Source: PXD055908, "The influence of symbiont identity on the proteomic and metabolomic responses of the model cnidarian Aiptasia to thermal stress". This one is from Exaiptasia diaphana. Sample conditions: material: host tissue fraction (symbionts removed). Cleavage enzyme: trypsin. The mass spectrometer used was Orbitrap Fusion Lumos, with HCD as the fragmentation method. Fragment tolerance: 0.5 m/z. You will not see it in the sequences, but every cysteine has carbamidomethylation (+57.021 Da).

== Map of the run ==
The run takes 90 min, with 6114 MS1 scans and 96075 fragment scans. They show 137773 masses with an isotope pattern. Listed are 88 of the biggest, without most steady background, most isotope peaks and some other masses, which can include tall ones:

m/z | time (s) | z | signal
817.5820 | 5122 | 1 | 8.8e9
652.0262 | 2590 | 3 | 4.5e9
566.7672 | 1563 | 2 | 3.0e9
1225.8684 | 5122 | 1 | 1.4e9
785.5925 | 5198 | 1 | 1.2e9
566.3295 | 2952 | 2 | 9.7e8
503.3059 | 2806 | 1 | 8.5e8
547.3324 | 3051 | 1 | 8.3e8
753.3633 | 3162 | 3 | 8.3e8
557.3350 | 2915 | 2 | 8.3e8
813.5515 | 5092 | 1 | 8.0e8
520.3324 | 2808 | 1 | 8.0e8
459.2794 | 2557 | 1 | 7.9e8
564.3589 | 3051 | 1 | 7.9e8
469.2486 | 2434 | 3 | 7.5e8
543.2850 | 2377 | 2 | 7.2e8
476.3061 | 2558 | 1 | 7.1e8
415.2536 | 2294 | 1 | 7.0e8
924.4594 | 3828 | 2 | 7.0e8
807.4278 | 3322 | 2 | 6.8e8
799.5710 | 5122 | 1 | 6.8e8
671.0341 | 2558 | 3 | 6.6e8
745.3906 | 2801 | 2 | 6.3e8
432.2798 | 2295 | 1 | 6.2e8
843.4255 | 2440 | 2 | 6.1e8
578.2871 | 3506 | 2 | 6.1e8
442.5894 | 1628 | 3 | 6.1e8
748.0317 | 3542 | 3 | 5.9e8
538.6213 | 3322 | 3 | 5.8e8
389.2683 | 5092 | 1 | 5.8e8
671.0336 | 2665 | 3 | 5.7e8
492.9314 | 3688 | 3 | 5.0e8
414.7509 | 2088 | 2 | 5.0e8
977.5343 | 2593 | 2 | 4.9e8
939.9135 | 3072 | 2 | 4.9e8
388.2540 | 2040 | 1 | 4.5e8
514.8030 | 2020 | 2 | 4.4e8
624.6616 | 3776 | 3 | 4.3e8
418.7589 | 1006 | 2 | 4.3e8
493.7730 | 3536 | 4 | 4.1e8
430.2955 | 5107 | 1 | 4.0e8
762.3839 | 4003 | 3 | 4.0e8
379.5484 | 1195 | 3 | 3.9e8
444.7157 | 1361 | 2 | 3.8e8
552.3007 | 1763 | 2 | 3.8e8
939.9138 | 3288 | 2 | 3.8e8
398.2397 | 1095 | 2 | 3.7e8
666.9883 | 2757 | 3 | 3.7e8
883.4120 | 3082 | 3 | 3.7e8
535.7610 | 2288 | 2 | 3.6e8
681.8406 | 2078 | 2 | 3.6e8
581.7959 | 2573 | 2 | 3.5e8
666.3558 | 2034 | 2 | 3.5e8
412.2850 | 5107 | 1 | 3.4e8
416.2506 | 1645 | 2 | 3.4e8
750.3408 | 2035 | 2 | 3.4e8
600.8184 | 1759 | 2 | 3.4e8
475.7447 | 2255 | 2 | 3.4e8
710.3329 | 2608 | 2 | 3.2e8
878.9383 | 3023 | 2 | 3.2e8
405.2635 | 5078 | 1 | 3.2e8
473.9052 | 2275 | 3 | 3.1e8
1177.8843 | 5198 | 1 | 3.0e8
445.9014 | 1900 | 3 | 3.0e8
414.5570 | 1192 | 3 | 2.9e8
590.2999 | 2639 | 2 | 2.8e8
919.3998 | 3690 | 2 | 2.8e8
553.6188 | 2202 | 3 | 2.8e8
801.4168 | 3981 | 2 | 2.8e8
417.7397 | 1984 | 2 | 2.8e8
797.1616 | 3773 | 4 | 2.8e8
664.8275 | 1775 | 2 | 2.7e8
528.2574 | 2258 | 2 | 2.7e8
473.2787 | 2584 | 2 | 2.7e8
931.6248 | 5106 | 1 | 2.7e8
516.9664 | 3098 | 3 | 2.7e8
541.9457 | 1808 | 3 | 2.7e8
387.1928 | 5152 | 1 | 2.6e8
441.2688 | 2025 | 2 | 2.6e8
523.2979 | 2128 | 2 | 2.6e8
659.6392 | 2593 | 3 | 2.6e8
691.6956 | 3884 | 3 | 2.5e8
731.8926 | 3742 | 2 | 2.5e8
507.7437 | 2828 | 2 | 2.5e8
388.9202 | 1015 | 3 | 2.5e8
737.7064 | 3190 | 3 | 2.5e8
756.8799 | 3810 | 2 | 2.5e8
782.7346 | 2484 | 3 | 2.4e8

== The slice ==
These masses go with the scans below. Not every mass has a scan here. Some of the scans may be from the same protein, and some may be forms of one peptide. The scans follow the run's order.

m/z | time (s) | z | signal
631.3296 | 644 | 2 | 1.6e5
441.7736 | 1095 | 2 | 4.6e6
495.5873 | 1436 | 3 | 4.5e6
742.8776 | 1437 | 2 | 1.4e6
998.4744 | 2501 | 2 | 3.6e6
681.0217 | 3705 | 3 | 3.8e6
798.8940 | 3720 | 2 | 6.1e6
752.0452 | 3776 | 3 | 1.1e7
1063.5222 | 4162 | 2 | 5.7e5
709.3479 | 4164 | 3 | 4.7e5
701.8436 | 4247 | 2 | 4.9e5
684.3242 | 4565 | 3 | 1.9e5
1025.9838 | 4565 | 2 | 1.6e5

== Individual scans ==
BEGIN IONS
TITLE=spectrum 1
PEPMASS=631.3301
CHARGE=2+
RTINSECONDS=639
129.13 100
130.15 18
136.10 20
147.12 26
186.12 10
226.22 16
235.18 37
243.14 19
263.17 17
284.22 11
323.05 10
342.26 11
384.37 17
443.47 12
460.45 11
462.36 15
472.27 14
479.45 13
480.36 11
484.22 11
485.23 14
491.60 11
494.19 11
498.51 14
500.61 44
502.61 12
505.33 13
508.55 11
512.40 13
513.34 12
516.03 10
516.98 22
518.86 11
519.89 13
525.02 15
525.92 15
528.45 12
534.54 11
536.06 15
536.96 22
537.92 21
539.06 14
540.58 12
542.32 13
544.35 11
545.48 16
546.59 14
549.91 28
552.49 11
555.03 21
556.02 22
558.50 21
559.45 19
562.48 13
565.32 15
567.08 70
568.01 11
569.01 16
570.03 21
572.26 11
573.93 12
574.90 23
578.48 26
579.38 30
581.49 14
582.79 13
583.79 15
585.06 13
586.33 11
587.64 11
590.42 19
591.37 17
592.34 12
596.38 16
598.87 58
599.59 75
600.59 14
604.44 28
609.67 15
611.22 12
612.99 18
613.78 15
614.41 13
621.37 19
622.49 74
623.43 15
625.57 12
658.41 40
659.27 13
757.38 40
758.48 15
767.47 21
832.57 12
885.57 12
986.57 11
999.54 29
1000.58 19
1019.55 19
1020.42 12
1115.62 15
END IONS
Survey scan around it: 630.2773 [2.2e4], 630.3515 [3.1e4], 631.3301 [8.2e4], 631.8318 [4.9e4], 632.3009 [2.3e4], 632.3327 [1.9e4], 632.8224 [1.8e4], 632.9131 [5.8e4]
Hits:
#1 YVNKVSSEAHK (near certain, 98%)
Protein: Xaa-Pro dipeptidase (A0A913XGE0)
Fragment ions: y1-H2O at 129.13, y1 at 147.12, a2 at 235.18, b2 at 263.17, y2 at 284.22, y4 at 484.22, y9 2+ at 500.61, b4 at 505.33, b5-H2O at 586.33, b5 at 604.44, precursor-H2O 2+ at 622.49, y6 at 658.41, y6 iso1 at 659.27, y7 at 757.38, y7 iso1 at 758.48, y8 at 885.57, y9 at 999.54, y9 iso1 at 1000.58, b10 at 1115.62

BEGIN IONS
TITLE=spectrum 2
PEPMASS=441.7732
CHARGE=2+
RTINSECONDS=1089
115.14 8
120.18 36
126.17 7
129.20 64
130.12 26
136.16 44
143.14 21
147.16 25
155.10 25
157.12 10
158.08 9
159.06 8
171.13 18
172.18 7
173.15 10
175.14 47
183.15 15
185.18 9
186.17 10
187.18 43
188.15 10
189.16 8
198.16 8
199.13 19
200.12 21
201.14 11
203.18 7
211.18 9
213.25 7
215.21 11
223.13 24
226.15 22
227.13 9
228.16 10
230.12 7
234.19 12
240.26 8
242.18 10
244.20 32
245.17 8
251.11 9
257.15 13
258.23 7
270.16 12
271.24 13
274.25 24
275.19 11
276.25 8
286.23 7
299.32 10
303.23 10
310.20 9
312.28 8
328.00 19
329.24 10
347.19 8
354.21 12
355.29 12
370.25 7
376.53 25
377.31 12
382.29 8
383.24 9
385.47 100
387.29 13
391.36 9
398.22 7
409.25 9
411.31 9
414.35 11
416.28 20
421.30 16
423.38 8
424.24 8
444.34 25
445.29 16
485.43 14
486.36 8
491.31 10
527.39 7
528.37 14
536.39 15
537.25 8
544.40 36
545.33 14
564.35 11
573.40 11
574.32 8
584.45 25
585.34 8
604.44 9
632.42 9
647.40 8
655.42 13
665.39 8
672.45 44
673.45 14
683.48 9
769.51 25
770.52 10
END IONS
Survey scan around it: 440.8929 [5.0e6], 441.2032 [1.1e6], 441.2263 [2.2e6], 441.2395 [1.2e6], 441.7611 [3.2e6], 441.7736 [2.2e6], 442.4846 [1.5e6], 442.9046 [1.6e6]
Hits:
#1 AGAVVLQPK (very likely, 85%)
Protein: Metalloendopeptidase (A0A913YJY9)
Fragment ions: b2 at 129.20, y1 at 147.16, b3 at 200.12, y2-H2O at 226.15, y2 at 244.20, y3-H2O at 354.21, a5 at 370.25, b5 at 398.22, y4 at 485.43, y5 at 584.45, y5 iso1 at 585.34, y6 at 683.48

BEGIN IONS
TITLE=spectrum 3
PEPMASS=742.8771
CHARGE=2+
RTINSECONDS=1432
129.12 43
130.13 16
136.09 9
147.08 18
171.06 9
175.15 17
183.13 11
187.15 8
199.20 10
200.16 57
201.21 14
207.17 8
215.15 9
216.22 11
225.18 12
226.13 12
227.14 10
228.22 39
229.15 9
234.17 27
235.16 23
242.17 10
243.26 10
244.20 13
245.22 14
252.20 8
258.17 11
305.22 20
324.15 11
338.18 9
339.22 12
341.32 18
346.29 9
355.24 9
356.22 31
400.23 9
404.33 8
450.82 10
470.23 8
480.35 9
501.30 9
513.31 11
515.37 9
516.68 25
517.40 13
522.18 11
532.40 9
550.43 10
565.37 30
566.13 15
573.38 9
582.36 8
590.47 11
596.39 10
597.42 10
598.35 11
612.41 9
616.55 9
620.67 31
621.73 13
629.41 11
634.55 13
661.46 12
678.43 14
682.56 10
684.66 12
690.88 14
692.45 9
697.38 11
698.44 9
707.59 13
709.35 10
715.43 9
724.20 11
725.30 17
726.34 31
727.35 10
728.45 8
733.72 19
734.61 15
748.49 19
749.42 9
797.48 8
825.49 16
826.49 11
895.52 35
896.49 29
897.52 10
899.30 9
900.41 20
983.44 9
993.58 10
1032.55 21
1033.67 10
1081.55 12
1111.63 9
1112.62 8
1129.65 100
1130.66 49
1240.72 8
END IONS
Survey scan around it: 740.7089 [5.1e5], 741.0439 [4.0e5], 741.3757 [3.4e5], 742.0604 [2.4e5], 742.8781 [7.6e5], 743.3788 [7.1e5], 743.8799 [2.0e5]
Hits:
#1 NLQPHFSEQVASK (near certain, 99%)
Protein: Xaa-Pro dipeptidase (A0A913XGE0)
Fragment ions: y1-H2O at 129.12, y1 at 147.08, a2 at 200.16, y2-H2O at 216.22, b2 at 228.22, y2 at 234.17, y3 at 305.22, b3-H2O at 338.18, b3-NH3 at 339.22, b3 at 356.22, y4 at 404.33, y5-NH3 at 515.37, y5 at 532.40, y10 2+ at 565.37, b5-NH3 at 573.38, b5 at 590.47, y11 2+ at 629.41, y6 at 661.46, y7 at 748.49, y7 iso1 at 749.42, y8 at 895.52, y9 at 1032.55, y9 iso1 at 1033.67, b9 at 1081.55, y10-H2O at 1111.63, y10 at 1129.65, y10 iso1 at 1130.66

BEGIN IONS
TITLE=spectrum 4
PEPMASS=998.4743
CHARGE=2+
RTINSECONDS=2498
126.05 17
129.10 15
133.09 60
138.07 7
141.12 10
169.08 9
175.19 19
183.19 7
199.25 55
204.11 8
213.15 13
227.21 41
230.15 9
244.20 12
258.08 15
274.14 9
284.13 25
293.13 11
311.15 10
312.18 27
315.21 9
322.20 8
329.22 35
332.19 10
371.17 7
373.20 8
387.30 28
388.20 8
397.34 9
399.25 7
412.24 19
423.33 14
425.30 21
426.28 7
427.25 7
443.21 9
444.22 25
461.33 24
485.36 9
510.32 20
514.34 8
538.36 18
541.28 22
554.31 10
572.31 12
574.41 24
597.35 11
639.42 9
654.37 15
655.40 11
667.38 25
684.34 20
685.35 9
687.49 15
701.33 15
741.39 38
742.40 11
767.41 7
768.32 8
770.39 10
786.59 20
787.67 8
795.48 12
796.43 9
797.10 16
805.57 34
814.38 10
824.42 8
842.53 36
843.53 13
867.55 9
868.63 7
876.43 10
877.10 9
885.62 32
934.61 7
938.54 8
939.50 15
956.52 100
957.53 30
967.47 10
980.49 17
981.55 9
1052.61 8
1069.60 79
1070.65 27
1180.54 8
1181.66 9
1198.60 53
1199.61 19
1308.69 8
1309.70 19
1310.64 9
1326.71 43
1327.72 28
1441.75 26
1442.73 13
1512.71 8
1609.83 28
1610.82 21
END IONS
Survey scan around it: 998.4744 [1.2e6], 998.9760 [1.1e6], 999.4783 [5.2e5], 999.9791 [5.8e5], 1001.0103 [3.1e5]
Hits:
#1 IICPADQEINTGSSSTFR (near certain, 99%)
Protein: a variant or close relative of HYR domain-containing protein (A0A913X1B0)
Fragment ions: y1 at 175.19, a2 at 199.25, b2 at 227.21, y2 at 322.20, b3 at 387.30, b3 iso1 at 388.20, y3 at 423.33, y4 at 510.32, y5 at 597.35, y6-NH3 at 667.38, y6 at 684.34, y6 iso1 at 685.35, y7 at 741.39, y7 iso1 at 742.40, a7 at 770.39, y15 2+ at 805.57, y8-H2O at 824.42, y8 at 842.53, y8 iso1 at 843.53, y16 2+ at 885.62, y9-H2O at 938.54, y9-NH3 at 939.50, y9 at 956.52, y9 iso1 at 957.53, y10-NH3 at 1052.61, y10 at 1069.60, y10 iso1 at 1070.65, y11-H2O at 1180.54, y11-NH3 at 1181.66, y11 at 1198.60, y11 iso1 at 1199.61, y12-H2O at 1308.69, y12-NH3 at 1309.70, y12-NH3 iso1 at 1310.64, y12 at 1326.71, y12 iso1 at 1327.72, y13 at 1441.75, y13 iso1 at 1442.73, y14 at 1512.71, y15 at 1609.83, y15 iso1 at 1610.82

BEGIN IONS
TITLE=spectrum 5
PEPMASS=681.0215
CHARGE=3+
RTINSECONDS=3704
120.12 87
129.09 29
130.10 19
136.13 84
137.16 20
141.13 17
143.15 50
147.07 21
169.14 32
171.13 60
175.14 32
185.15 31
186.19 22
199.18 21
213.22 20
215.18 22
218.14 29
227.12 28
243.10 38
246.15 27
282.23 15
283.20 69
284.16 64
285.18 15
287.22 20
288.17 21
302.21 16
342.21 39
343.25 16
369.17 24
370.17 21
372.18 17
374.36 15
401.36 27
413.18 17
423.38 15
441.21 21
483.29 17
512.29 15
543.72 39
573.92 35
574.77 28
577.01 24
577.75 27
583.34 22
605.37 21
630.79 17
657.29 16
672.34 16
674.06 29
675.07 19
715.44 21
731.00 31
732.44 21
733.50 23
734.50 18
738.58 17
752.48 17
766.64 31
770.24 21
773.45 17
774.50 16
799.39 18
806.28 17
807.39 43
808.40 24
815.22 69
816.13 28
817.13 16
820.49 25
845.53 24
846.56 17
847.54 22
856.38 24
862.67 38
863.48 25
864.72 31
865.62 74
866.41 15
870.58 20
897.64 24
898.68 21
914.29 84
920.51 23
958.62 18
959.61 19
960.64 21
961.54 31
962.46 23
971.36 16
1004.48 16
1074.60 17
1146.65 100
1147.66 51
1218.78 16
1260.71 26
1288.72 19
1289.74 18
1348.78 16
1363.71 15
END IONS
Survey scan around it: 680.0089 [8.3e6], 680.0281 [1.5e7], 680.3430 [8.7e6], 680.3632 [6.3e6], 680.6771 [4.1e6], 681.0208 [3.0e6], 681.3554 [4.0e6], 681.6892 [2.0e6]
Hits:
#1 AVLEPALSNPEISHFFNR (near certain, 99%)
Protein: Xaa-Pro dipeptidase (A0A913XGE0)
Fragment ions: F immonium at 120.12, a2 at 143.15, b2 at 171.13, y1 at 175.14, b4 at 413.18, y14 3+ at 543.72, y9 2+ at 573.92, y4 at 583.34, y10 2+ at 630.79, y12 2+ at 731.00, y13 2+ at 766.64, y6 at 807.39, y6 iso1 at 808.40, y14 2+ at 815.22, y7 at 920.51, y9 at 1146.65, y9 iso1 at 1147.66, y10 at 1260.71

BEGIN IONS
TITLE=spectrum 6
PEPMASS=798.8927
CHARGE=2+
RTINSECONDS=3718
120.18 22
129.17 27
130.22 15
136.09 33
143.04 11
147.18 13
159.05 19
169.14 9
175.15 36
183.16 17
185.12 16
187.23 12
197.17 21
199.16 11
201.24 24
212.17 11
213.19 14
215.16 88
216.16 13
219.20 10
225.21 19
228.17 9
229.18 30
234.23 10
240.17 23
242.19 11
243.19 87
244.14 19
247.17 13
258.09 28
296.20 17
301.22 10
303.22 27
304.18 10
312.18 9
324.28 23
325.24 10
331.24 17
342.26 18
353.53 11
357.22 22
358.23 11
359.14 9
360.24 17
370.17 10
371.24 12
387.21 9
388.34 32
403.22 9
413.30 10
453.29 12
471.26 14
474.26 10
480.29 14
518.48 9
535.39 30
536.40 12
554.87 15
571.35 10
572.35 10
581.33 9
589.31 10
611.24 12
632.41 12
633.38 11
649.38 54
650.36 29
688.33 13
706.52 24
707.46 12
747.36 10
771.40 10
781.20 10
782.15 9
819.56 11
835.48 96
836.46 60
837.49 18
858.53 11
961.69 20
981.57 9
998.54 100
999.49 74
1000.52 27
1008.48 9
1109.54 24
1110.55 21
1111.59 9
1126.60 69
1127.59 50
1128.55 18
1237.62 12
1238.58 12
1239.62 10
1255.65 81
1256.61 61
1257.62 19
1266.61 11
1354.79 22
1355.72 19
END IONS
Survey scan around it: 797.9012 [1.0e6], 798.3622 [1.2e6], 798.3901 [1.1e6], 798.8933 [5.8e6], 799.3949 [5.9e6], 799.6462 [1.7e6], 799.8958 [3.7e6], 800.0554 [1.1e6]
Hits:
#1 ELVEQYWNFGGVR (near certain, 99%)
Protein: Xaa-Pro dipeptidase (A0A913XGE0)
Fragment ions: F immonium at 120.18, Y immonium at 136.09, W immonium at 159.05, y1 at 175.15, a2 at 215.16, b2-H2O at 225.21, b2 at 243.19, b3-H2O at 324.28, y3 at 331.24, b3 at 342.26, y4-NH3 at 371.24, y4 at 388.34, b4-H2O at 453.29, b4 at 471.26, y5 at 535.39, y5 iso1 at 536.40, a5 at 571.35, b5-H2O at 581.33, y6-NH3 at 632.41, y6 at 649.38, y6 iso1 at 650.36, y7 at 835.48, y7 iso1 at 836.46, y8 at 998.54, y8 iso1 at 999.49, y9-NH3 at 1109.54, y9-NH3 iso1 at 1110.55, y9 at 1126.60, y9 iso1 at 1127.59, y10-H2O at 1237.62, y10 at 1255.65, y10 iso1 at 1256.61, b10 at 1266.61, y11 at 1354.79, y11 iso1 at 1355.72

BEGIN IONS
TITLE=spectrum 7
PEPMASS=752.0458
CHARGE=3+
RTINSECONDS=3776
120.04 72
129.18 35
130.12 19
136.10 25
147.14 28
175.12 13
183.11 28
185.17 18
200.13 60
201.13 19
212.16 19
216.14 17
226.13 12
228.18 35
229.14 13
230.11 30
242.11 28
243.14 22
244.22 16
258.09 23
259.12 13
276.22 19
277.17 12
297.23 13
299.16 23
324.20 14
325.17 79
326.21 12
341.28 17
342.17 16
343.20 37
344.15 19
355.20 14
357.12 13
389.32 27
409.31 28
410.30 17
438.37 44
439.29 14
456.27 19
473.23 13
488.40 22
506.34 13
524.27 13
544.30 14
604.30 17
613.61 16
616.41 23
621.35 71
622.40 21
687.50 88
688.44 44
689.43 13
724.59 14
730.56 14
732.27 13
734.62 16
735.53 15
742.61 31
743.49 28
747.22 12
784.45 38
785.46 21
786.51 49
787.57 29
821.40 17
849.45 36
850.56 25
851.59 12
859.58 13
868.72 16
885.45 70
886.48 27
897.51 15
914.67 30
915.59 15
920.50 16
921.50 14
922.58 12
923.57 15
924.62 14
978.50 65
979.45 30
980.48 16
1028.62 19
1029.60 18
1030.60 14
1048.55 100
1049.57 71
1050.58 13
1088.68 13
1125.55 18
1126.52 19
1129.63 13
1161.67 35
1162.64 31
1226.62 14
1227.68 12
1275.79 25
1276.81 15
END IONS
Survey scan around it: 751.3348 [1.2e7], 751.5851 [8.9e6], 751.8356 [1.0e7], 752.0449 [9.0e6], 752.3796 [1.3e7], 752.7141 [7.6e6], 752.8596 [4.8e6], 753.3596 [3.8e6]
Hits:
#1 KYDVDEVEFTNQVAQVLEK (near certain, 98%)
Protein: Xaa-Pro dipeptidase (A0A913XGE0)
Fragment ions: F immonium at 120.04, y1-H2O at 129.18, Y immonium at 136.10, y1 at 147.14, y2 at 276.22, y3 at 389.32, y4 at 488.40, b4 at 506.34, b5-NH3 at 604.30, y5 at 616.41, b5 at 621.35, b5 iso1 at 622.40, y6 at 687.50, y6 iso1 at 688.44, b13 2+ at 784.45, y7 at 786.51, y7 iso1 at 787.57, b7 at 849.45, b7 iso1 at 850.56, y8-NH3 at 897.51, y8 at 914.67, y8 iso1 at 915.59, b8 at 978.50, b8 iso1 at 979.45, y9 at 1028.62, b9 at 1125.55, y10 at 1129.63, b10 at 1226.62, b10 iso1 at 1227.68

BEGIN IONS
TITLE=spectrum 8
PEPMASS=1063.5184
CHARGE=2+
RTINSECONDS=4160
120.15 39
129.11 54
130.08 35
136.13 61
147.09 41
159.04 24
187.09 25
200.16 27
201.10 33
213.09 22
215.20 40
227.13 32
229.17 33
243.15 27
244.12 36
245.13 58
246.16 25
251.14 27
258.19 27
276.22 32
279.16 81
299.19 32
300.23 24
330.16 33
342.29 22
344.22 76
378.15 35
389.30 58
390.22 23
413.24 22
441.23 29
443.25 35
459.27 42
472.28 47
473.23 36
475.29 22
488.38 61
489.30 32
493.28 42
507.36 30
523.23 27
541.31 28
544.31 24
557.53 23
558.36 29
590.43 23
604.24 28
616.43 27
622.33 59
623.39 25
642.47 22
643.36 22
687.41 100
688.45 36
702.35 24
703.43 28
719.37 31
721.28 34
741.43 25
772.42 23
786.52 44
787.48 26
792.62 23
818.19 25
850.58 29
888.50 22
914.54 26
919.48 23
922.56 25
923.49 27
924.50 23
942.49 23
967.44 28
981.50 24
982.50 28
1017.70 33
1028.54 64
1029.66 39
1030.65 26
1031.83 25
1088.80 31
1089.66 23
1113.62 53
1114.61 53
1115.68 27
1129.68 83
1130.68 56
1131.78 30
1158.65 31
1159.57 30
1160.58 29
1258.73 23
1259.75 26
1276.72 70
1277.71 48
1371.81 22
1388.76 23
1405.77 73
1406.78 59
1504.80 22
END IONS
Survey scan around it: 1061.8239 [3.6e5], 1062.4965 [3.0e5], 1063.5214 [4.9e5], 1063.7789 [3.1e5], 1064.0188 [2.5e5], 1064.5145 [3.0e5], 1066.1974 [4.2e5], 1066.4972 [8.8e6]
Against scan 7, the neutral mass is about 128.09 Da lighter. Shared peaks include scan 7's y3, y4, y5, y6, y7, y8, y9 and y10. Moved by the same mass: that scan's b4 to 378.15 (b3 here), b5 to 493.28 (b4 here), b7 to 721.28 (b6 here).
Hits:
#1 YDVDEVEFTNQVAQVLEK (near certain, 99%)
Protein: Xaa-Pro dipeptidase (A0A913XGE0)
Fragment ions: F immonium at 120.15, y1-H2O at 129.11, y1 at 147.09, a2 at 251.14, y2-H2O at 258.19, y2 at 276.22, b2 at 279.16, b3 at 378.15, y3 at 389.30, b4-H2O at 475.29, y4 at 488.38, b4 at 493.28, b5-H2O at 604.24, y5 at 616.43, b5 at 622.33, b5 iso1 at 623.39, y6 at 687.41, y6 iso1 at 688.45, b6-H2O or y12 2+ at 703.43, b6 at 721.28, y7 at 786.52, y7 iso1 at 787.48, y8 at 914.54, y9 at 1028.54, y9 iso1 at 1029.66, y10 at 1129.68, y10 iso1 at 1130.68, y11-H2O at 1258.73, y11-NH3 at 1259.75, y11 at 1276.72, y11 iso1 at 1277.71, y12-NH3 at 1388.76, y12 at 1405.77, y12 iso1 at 1406.78, y13 at 1504.80

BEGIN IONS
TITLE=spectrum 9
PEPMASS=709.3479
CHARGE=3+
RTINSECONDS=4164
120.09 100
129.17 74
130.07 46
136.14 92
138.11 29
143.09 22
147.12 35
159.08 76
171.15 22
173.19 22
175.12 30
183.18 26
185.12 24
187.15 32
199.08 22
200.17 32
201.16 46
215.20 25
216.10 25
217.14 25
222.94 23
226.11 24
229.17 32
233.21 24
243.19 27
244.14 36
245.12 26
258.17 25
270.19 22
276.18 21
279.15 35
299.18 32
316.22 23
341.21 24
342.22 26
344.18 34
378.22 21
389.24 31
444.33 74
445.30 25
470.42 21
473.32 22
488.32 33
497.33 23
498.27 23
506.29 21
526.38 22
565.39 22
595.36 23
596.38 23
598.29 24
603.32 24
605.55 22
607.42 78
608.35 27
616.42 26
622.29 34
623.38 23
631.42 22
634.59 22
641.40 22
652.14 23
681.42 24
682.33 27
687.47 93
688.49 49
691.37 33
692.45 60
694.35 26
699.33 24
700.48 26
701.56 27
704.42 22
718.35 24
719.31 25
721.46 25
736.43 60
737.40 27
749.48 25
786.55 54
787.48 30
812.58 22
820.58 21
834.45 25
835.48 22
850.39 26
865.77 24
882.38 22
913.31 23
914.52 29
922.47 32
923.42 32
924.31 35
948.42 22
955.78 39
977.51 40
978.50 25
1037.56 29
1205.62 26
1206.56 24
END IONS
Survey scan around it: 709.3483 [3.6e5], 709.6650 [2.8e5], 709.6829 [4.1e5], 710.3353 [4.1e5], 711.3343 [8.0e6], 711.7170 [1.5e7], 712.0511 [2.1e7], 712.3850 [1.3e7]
Same neutral mass as scan 8, in a different charge state and at about the same time. The peaks in common include scan 8's y1, y2, y3, y4, y5, y6, y7 and y8.
Hits:
#1 YDVDEVEFTNQVAQVLEK (near certain, 99%)
Protein: Xaa-Pro dipeptidase (A0A913XGE0)
Fragment ions: F immonium at 120.09, y1-H2O at 129.17, Y immonium at 136.14, y1 at 147.12, y2-H2O at 258.17, y2 at 276.18, b2 at 279.15, b3 at 378.22, y3 at 389.24, y4 at 488.32, y10 2+ at 565.39, y5 at 616.42, b5 at 622.29, y6 at 687.47, y6 iso1 at 688.49, b6 at 721.46, y7 at 786.55, y7 iso1 at 787.48, b7 at 850.39, y8 at 914.52, y16 2+ at 924.31

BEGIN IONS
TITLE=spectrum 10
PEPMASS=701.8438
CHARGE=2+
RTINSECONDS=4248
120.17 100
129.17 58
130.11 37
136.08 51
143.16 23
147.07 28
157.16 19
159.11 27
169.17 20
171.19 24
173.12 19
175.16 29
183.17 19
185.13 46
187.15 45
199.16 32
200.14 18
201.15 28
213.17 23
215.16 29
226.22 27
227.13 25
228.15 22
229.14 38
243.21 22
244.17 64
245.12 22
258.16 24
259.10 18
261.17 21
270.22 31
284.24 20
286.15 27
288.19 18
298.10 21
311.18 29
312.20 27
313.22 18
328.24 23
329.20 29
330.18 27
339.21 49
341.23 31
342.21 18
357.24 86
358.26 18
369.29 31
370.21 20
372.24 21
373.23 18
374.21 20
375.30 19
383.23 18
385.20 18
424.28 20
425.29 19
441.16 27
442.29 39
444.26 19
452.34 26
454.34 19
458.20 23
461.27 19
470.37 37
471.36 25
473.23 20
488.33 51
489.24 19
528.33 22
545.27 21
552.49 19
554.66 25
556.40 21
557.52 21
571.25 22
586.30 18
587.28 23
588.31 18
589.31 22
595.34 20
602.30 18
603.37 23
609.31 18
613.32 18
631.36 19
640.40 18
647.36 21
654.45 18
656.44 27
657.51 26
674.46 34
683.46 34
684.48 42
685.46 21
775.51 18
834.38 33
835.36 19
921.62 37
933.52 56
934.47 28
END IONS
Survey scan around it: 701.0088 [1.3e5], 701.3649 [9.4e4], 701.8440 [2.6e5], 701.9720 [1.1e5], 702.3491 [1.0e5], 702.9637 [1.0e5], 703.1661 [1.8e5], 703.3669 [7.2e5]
Hits:
#1 [Gln->pyro-Glu]-QSSAIVCWPFPK (near certain, 99%)
Protein: HYR domain-containing protein (A0A913X1B0)
Fragment ions: F immonium at 120.17, y1-H2O at 129.17, W immonium at 159.11, a2 at 171.19, b2 at 199.16, y2-H2O at 226.22, y2 at 244.17, a3 at 258.16, b3 at 286.15, a4 at 329.20, b4-H2O at 339.21, b4 at 357.24, b4 iso1 at 358.26, a5 at 442.29, b5-H2O at 452.34, b5 or y4-H2O at 470.37, y4 at 488.33, y4 iso1 at 489.24, y5-H2O at 656.44, y5 at 674.46, y6 at 834.38, y6 iso1 at 835.36, y7 at 933.52, y7 iso1 at 934.47

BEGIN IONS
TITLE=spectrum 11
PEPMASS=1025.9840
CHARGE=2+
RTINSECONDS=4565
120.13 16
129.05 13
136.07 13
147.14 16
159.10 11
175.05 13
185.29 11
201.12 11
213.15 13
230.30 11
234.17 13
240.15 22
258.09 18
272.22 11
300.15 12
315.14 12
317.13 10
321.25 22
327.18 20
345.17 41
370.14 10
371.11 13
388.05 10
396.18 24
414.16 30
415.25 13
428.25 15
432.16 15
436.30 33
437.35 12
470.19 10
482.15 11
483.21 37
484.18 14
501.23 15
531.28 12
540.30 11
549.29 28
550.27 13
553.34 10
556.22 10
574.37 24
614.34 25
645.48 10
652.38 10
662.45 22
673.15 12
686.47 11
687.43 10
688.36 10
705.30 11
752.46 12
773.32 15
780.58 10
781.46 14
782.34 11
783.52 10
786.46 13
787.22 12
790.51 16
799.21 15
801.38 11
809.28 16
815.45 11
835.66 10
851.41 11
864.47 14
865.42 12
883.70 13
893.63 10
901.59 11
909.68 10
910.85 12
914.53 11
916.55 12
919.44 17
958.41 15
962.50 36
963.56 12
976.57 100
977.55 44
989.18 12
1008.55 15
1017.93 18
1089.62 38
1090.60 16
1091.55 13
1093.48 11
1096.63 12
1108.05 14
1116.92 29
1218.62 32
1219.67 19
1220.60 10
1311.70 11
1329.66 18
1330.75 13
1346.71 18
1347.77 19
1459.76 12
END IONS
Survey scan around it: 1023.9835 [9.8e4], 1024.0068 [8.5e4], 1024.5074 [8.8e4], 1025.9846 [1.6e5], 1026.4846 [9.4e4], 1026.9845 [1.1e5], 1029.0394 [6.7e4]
Hits:
#1 [Acetyl]-TNSSCIQEIGEQLLDSSK (near certain, 99%)
Protein: Deoxyhypusine hydroxylase (A0A913XCL6)
Fragment ions: y1 at 147.14, y2 at 234.17, b2-H2O at 240.15, b2 at 258.09, a3 at 317.13, y3 at 321.25, b3-H2O at 327.18, b3 at 345.17, b4-H2O at 414.16, b4 at 432.16, y4 at 436.30, y4 iso1 at 437.35, y5-H2O at 531.28, y5 at 549.29, y5 iso1 at 550.27, y6 at 662.45, b6 at 705.30, y7 at 790.51, b7-H2O at 815.45, y8 at 919.44, b8 at 962.50, b8 iso1 at 963.56, y9 at 976.57, y9 iso1 at 977.55, y10 at 1089.62, y10 iso1 at 1090.60, y11 at 1218.62, y11 iso1 at 1219.67, y12-NH3 at 1329.66, y12-NH3 iso1 at 1330.75, y12 at 1346.71, y13 at 1459.76

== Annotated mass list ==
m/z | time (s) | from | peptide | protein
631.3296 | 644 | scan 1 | YVNKVSSEAHK | Xaa-Pro dipeptidase (A0A913XGE0)
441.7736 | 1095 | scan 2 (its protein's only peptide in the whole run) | AGAVVLQPK | Metalloendopeptidase (A0A913YJY9) (rests on one peptide)
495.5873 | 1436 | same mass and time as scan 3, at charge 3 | NLQPHFSEQVASK | Xaa-Pro dipeptidase (A0A913XGE0)
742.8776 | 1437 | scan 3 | NLQPHFSEQVASK | Xaa-Pro dipeptidase (A0A913XGE0)
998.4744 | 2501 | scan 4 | IICPADQEINTGSSSTFR | a variant or close relative of HYR domain-containing protein (A0A913X1B0)
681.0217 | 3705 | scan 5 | AVLEPALSNPEISHFFNR | Xaa-Pro dipeptidase (A0A913XGE0)
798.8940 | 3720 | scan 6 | ELVEQYWNFGGVR | Xaa-Pro dipeptidase (A0A913XGE0)
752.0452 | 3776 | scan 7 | KYDVDEVEFTNQVAQVLEK | Xaa-Pro dipeptidase (A0A913XGE0)
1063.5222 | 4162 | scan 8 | YDVDEVEFTNQVAQVLEK | Xaa-Pro dipeptidase (A0A913XGE0)
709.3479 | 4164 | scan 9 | YDVDEVEFTNQVAQVLEK | Xaa-Pro dipeptidase (A0A913XGE0)
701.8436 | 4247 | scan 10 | [Gln->pyro-Glu]-QSSAIVCWPFPK | HYR domain-containing protein (A0A913X1B0)
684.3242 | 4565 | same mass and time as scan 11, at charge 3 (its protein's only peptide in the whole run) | [Acetyl]-TNSSCIQEIGEQLLDSSK | Deoxyhypusine hydroxylase (A0A913XCL6) (rests on one peptide)
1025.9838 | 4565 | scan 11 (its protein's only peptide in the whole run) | [Acetyl]-TNSSCIQEIGEQLLDSSK | Deoxyhypusine hydroxylase (A0A913XCL6) (rests on one peptide)

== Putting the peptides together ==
- Scans 1, 3, 5, 6, 7, 8 and 9: 6 peptides of Xaa-Pro dipeptidase (A0A913XGE0). These scans cover residues 120-138, 197-207, 420-450 and 484-496 of its 496 residues.
- Scans 4 and 10: 2 peptides of HYR domain-containing protein (A0A913X1B0) or of its close relatives.